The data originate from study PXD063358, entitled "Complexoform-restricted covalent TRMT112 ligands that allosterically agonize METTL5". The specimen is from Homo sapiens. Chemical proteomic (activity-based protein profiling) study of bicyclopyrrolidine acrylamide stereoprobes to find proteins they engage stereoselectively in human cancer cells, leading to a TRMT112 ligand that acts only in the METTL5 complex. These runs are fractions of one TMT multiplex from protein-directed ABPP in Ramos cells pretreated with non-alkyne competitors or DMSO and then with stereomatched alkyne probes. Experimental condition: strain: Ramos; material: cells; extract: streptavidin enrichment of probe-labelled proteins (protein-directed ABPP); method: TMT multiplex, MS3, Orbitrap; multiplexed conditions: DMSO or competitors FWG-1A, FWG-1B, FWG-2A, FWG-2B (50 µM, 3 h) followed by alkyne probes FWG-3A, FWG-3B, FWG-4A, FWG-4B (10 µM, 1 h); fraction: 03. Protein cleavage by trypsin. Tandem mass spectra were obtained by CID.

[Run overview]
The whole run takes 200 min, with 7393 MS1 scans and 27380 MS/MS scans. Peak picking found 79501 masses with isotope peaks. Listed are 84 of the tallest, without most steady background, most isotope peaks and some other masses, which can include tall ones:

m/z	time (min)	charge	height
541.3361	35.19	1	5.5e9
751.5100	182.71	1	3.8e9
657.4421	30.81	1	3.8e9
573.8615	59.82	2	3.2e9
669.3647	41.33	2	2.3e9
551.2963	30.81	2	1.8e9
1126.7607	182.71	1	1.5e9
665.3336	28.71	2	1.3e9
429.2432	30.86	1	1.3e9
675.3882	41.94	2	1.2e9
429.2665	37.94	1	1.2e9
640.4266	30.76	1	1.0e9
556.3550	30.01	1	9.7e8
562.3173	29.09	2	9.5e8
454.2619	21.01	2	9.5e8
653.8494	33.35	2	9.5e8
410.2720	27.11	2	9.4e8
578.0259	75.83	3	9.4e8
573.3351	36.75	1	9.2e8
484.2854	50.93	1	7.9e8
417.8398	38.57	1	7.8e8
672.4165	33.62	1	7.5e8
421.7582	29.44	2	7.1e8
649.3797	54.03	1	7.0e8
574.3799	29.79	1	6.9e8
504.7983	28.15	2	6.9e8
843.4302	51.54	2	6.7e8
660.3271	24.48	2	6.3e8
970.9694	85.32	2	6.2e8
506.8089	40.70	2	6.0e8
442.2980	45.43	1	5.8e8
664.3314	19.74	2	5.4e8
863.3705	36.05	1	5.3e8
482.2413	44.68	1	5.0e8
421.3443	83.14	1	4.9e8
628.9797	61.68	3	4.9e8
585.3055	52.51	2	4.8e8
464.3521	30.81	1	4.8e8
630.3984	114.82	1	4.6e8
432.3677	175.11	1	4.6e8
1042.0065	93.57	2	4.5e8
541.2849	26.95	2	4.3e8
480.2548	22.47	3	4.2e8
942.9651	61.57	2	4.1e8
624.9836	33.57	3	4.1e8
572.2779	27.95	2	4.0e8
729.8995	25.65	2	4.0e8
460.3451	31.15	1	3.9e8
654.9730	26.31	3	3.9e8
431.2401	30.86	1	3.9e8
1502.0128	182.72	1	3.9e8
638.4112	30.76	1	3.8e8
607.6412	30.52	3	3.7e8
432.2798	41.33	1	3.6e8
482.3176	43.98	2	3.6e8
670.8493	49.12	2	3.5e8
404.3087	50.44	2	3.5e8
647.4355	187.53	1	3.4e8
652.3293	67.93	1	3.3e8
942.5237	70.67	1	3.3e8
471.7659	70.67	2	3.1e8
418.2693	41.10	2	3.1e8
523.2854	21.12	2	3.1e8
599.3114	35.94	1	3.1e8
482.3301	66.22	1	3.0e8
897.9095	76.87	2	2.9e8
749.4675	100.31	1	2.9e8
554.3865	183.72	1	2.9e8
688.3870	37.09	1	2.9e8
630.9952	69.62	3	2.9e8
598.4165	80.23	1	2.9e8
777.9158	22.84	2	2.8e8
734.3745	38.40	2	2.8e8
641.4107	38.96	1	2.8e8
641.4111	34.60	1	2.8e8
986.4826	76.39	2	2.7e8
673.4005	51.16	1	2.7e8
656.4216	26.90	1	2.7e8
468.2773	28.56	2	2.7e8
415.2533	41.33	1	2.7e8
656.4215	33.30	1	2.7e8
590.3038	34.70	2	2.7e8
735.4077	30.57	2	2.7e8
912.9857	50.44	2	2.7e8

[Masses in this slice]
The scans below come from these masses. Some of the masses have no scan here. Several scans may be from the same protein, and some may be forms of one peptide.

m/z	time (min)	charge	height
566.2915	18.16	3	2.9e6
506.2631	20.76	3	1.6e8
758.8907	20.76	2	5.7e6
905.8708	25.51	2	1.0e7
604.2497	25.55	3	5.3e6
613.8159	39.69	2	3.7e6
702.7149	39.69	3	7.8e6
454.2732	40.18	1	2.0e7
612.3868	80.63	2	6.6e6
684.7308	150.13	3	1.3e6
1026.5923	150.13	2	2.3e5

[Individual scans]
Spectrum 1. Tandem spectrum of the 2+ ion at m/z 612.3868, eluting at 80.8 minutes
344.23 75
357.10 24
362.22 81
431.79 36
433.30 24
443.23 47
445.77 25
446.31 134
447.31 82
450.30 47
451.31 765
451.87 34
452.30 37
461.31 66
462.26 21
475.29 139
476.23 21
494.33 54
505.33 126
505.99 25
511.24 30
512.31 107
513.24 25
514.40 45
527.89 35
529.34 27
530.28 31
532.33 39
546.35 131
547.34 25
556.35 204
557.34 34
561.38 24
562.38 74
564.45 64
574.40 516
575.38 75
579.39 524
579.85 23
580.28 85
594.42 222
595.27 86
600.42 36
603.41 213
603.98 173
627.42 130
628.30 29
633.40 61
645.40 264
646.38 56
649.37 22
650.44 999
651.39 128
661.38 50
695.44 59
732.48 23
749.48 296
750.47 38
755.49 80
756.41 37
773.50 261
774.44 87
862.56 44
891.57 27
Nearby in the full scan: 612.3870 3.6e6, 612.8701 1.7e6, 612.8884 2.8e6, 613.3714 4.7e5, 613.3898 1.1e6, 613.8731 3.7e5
Peptide: LTFLVAQK[+304.2071] (confidence 0.99)
From: Acetyl-CoA carboxylase 1 (ACACA, Q13085)
What each peak is:
344.23 75 ?
357.10 24 ?
362.22 81 ?
431.79 36 y5++
433.30 24 ?
443.23 47 ?
445.77 25 ?
446.31 134 ?
447.31 82 ?
450.30 47 ?
451.31 765 y1
451.87 34 ?
452.30 37 ?
461.31 66 ?
462.26 21 ?
475.29 139 b4
476.23 21 ?
494.33 54 ?
505.33 126 y6++
505.99 25 ?
511.24 30 ?
512.31 107 ?
513.24 25 ?
514.40 45 ?
527.89 35 ?
529.34 27 ?
530.28 31 ?
532.33 39 ?
546.35 131 ?
547.34 25 y7-NH3++
556.35 204 b5-H2O
557.34 34 ?
561.38 24 ?
562.38 74 ?
564.45 64 ?
574.40 516 ?
575.38 75 ?
579.39 524 y2
579.85 23 ?
580.28 85 ?
594.42 222 ?
595.27 86 ?
600.42 36 ?
603.41 213 ?
603.98 173 ?
627.42 130 ?
628.30 29 ?
633.40 61 y3-NH3
645.40 264 b6
646.38 56 ?
649.37 22 ?
650.44 999 y3
651.39 128 ?
661.38 50 ?
695.44 59 ?
732.48 23 y4-NH3
749.48 296 y4
750.47 38 ?
755.49 80 ?
756.41 37 b7-NH3
773.50 261 ?
774.44 87 ?
862.56 44 y5
891.57 27 ?

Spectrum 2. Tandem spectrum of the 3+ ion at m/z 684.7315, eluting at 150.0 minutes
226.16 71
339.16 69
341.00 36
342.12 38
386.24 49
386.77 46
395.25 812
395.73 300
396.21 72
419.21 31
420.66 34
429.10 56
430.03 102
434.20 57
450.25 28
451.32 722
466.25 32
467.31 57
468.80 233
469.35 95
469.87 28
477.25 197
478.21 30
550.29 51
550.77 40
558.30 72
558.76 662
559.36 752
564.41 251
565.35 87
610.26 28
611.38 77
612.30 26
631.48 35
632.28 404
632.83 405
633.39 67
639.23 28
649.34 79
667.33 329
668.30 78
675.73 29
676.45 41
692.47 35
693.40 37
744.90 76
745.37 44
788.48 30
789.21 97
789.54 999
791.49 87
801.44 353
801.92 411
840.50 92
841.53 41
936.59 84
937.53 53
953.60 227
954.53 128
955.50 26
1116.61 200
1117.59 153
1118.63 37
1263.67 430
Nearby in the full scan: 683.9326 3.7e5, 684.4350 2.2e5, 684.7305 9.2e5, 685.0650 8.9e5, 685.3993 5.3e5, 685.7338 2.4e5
Peptide: [+304.2071]-QPYFIYFPQIK[+304.2071] (confidence 0.98)
From: Abasic site processing protein HMCES (HMCES, Q96FZ2)
What each peak is:
226.16 71 y1++
339.16 69 ?
341.00 36 ?
342.12 38 ?
386.24 49 ?
386.77 46 ?
395.25 812 y4++
395.73 300 ?
396.21 72 ?
419.21 31 ?
420.66 34 ?
429.10 56 ?
430.03 102 ?
434.20 57 ?
450.25 28 ?
451.32 722 y1
466.25 32 ?
467.31 57 ?
468.80 233 y5++
469.35 95 ?
469.87 28 ?
477.25 197 ?
478.21 30 ?
550.29 51 ?
550.77 40 ?
558.30 72 ?
558.76 662 ?
559.36 752 ?
564.41 251 y2
565.35 87 ?
610.26 28 ?
611.38 77 ?
612.30 26 ?
631.48 35 ?
632.28 404 ?
632.83 405 ?
633.39 67 ?
639.23 28 ?
649.34 79 ?
667.33 329 ?
668.30 78 ?
675.73 29 ?
676.45 41 ?
692.47 35 y3
693.40 37 b3
744.90 76 ?
745.37 44 ?
788.48 30 ?
789.21 97 ?
789.54 999 y4
791.49 87 ?
801.44 353 ?
801.92 411 y10-NH3++
840.50 92 ?
841.53 41 ?
936.59 84 y5
937.53 53 ?
953.60 227 ?
954.53 128 ?
955.50 26 ?
1116.61 200 b6
1117.59 153 ?
1118.63 37 ?
1263.67 430 b7

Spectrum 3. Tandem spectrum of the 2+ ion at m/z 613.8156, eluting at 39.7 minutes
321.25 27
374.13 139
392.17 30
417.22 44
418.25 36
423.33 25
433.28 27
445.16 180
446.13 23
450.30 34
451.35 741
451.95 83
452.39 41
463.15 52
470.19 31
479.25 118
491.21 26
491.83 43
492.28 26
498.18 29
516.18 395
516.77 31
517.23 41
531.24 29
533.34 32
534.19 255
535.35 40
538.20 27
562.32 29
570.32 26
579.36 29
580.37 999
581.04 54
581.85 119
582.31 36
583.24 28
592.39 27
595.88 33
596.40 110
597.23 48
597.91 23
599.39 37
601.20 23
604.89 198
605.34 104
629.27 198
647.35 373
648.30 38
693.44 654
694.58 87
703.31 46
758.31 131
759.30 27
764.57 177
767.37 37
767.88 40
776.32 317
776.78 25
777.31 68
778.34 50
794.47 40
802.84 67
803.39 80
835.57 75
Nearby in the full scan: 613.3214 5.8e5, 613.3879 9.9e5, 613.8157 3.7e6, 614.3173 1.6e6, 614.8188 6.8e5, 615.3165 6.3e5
Peptide: unidentified

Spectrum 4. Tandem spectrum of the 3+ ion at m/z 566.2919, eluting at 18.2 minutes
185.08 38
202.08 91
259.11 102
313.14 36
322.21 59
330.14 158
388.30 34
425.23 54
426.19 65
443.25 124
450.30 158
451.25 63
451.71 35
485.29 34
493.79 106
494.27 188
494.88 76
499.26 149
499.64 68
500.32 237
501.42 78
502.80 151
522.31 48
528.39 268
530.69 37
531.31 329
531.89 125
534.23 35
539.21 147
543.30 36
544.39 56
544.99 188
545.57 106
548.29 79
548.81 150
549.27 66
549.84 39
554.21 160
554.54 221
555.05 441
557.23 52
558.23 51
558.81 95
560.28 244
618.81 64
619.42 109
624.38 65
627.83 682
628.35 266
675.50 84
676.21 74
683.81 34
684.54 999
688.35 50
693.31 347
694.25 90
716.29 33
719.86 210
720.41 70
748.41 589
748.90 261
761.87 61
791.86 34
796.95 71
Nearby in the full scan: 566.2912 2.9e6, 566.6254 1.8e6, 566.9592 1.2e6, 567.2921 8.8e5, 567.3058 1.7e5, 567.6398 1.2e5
Peptide: NSGALEK[+304.2071]ENQM[+15.9949]R (confidence 0.98)
From: Heme oxygenase 2 (HMOX2, P30519)
What each peak is:
185.08 38 ?
202.08 91 b2
259.11 102 b3
313.14 36 ?
322.21 59 ?
330.14 158 b4
388.30 34 ?
425.23 54 b5-H2O
426.19 65 b5-NH3
443.25 124 ?
450.30 158 ?
451.25 63 ?
451.71 35 ?
485.29 34 ?
493.79 106 b7-H2O++
494.27 188 b7-NH3++
494.88 76 ?
499.26 149 ?
499.64 68 ?
500.32 237 ?
501.42 78 ?
502.80 151 b7++
522.31 48 ?
528.39 268 ?
530.69 37 ?
531.31 329 ?
531.89 125 ?
534.23 35 ?
539.21 147 ?
543.30 36 ?
544.39 56 ?
544.99 188 ?
545.57 106 ?
548.29 79 ?
548.81 150 ?
549.27 66 ?
549.84 39 ?
554.21 160 ?
554.54 221 ?
555.05 441 ?
557.23 52 ?
558.23 51 ?
558.81 95 b8-NH3++
560.28 244 precursor-H2O+++
618.81 64 y7-H2O++
619.42 109 ?
624.38 65 ?
627.83 682 y7++
628.35 266 ?
675.50 84 ?
676.21 74 ?
683.81 34 ?
684.54 999 ?
688.35 50 b10++
693.31 347 y5
694.25 90 ?
716.29 33 ?
719.86 210 y9++
720.41 70 ?
748.41 589 y10++
748.90 261 y10++ M+1
761.87 61 b11++
791.86 34 ?
796.95 71 ?

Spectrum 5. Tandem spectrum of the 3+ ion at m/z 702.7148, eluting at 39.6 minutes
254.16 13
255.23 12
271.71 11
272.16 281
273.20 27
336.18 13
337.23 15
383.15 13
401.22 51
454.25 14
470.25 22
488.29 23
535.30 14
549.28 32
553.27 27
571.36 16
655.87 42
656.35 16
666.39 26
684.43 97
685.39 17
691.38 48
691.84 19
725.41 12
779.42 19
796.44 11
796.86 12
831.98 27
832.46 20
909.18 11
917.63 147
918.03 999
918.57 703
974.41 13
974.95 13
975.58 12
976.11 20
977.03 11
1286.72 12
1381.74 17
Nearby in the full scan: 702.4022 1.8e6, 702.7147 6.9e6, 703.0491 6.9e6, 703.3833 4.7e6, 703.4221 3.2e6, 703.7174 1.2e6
Peptide: [+304.2071]-EDEK[+304.2071]AEAPLAGDPR (confidence 0.90)
From: Sphingosine-1-phosphate phosphatase 1 (SGPP1, Q9BX95)
What each peak is:
254.16 13 ?
255.23 12 ?
271.71 11 ?
272.16 281 ?
273.20 27 ?
336.18 13 ?
337.23 15 ?
383.15 13 ?
401.22 51 ?
454.25 14 y9-H2O++
470.25 22 ?
488.29 23 ?
535.30 14 ?
549.28 32 b2
553.27 27 ?
571.36 16 ?
655.87 42 b6++
656.35 16 ?
666.39 26 ?
684.43 97 ?
685.39 17 ?
691.38 48 b7++
691.84 19 ?
725.41 12 y7
779.42 19 y12++
796.44 11 y8
796.86 12 ?
831.98 27 b10++
832.46 20 ?
909.18 11 ?
917.63 147 ?
918.03 999 ?
918.57 703 ?
974.41 13 ?
974.95 13 ?
975.58 12 ?
976.11 20 ?
977.03 11 ?
1286.72 12 ?
1381.74 17 b7

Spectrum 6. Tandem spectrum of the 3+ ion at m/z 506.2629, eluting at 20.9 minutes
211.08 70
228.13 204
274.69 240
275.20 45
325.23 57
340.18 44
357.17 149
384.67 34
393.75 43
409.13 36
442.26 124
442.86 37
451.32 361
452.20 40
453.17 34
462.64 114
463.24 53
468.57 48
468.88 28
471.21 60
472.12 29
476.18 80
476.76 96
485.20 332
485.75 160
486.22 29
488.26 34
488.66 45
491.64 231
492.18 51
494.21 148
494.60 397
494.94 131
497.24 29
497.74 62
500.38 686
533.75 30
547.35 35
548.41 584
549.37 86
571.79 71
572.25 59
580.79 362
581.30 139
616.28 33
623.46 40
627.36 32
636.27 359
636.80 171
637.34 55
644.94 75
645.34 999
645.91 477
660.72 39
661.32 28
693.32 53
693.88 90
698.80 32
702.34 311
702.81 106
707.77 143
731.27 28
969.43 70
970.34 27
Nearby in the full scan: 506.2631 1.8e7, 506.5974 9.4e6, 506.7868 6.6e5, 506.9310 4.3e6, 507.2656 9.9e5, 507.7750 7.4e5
Peptide: LNEC[+57.0215]VDHTPK[+304.2071] (confidence 0.99)
From: Glutathione S-transferase omega-1 (GSTO1, P78417)
What each peak is:
211.08 70 ?
228.13 204 b2
274.69 240 y2++
275.20 45 ?
325.23 57 y3++
340.18 44 ?
357.17 149 b3
384.67 34 ?
393.75 43 y4++
409.13 36 ?
442.26 124 y5-H2O++
442.86 37 ?
451.32 361 y1
452.20 40 ?
453.17 34 ?
462.64 114 ?
463.24 53 ?
468.57 48 y9+++
468.88 28 ?
471.21 60 ?
472.12 29 ?
476.18 80 ?
476.76 96 ?
485.20 332 b8++
485.75 160 ?
486.22 29 ?
488.26 34 ?
488.66 45 ?
491.64 231 ?
492.18 51 ?
494.21 148 ?
494.60 397 ?
494.94 131 ?
497.24 29 ?
497.74 62 ?
500.38 686 ?
533.75 30 b9++
547.35 35 ?
548.41 584 ?
549.37 86 ?
571.79 71 y7-H2O++
572.25 59 ?
580.79 362 y7++
581.30 139 y7++ M+1
616.28 33 b5
623.46 40 ?
627.36 32 ?
636.27 359 ?
636.80 171 y8-NH3++
637.34 55 ?
644.94 75 ?
645.34 999 y8++
645.91 477 ?
660.72 39 ?
661.32 28 ?
693.32 53 y9-H2O++
693.88 90 ?
698.80 32 ?
702.34 311 y9++
702.81 106 ?
707.77 143 ?
731.27 28 ?
969.43 70 b8
970.34 27 ?

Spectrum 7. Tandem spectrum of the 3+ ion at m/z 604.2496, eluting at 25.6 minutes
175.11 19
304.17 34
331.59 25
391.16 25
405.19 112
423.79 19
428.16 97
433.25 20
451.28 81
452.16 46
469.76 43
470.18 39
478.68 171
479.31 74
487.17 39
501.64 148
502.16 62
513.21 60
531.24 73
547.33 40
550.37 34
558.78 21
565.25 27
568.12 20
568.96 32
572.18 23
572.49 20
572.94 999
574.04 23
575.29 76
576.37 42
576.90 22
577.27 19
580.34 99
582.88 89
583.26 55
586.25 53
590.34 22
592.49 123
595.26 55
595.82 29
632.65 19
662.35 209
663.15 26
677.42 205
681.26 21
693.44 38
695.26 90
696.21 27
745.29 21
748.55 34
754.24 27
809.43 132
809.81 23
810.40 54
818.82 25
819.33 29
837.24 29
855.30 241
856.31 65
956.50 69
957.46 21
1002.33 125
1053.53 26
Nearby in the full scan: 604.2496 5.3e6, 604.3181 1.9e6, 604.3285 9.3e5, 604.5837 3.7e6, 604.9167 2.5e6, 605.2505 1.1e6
Peptide: [+304.2071]-GANDFM[+15.9949]C[+57.0215]DEM[+15.9949]ER (confidence 0.99)
From: T-complex protein 1 subunit alpha (TCP1, P17987)
What each peak is:
175.11 19 ?
304.17 34 y2
331.59 25 ?
391.16 25 ?
405.19 112 ?
423.79 19 ?
428.16 97 y6++
433.25 20 ?
451.28 81 ?
452.16 46 ?
469.76 43 ?
470.18 39 ?
478.68 171 ?
479.31 74 ?
487.17 39 ?
501.64 148 ?
502.16 62 ?
513.21 60 ?
531.24 73 ?
547.33 40 b3
550.37 34 ?
558.78 21 ?
565.25 27 ?
568.12 20 ?
568.96 32 ?
572.18 23 ?
572.49 20 ?
572.94 999 ?
574.04 23 ?
575.29 76 ?
576.37 42 ?
576.90 22 ?
577.27 19 ?
580.34 99 ?
582.88 89 ?
583.26 55 ?
586.25 53 ?
590.34 22 ?
592.49 123 ?
595.26 55 ?
595.82 29 ?
632.65 19 ?
662.35 209 b4
663.15 26 ?
677.42 205 ?
681.26 21 ?
693.44 38 ?
695.26 90 y5
696.21 27 ?
745.29 21 ?
748.55 34 ?
754.24 27 ?
809.43 132 b5
809.81 23 ?
810.40 54 ?
818.82 25 ?
819.33 29 ?
837.24 29 ?
855.30 241 y6
856.31 65 y6 M+1
956.50 69 ?
957.46 21 ?
1002.33 125 y7
1053.53 26 ?

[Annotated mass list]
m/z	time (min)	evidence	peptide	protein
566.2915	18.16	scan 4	NSGALEK[+304.2071]ENQM[+15.9949]R	HMOX2
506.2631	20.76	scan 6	LNEC[+57.0215]VDHTPK[+304.2071]	GSTO1
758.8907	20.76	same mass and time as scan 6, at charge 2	LNEC[+57.0215]VDHTPK[+304.2071]	GSTO1
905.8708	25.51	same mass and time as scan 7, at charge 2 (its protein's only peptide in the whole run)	[+304.2071]-GANDFM[+15.9949]C[+57.0215]DEM[+15.9949]ER	TCP1 (rests on one peptide)
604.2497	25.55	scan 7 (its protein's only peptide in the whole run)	[+304.2071]-GANDFM[+15.9949]C[+57.0215]DEM[+15.9949]ER	TCP1 (rests on one peptide)
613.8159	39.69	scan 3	unknown	-
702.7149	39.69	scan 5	[+304.2071]-EDEK[+304.2071]AEAPLAGDPR	SGPP1
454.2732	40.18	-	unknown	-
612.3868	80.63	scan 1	LTFLVAQK[+304.2071]	ACACA
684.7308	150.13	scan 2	[+304.2071]-QPYFIYFPQIK[+304.2071]	HMCES
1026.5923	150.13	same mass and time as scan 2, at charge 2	[+304.2071]-QPYFIYFPQIK[+304.2071]	HMCES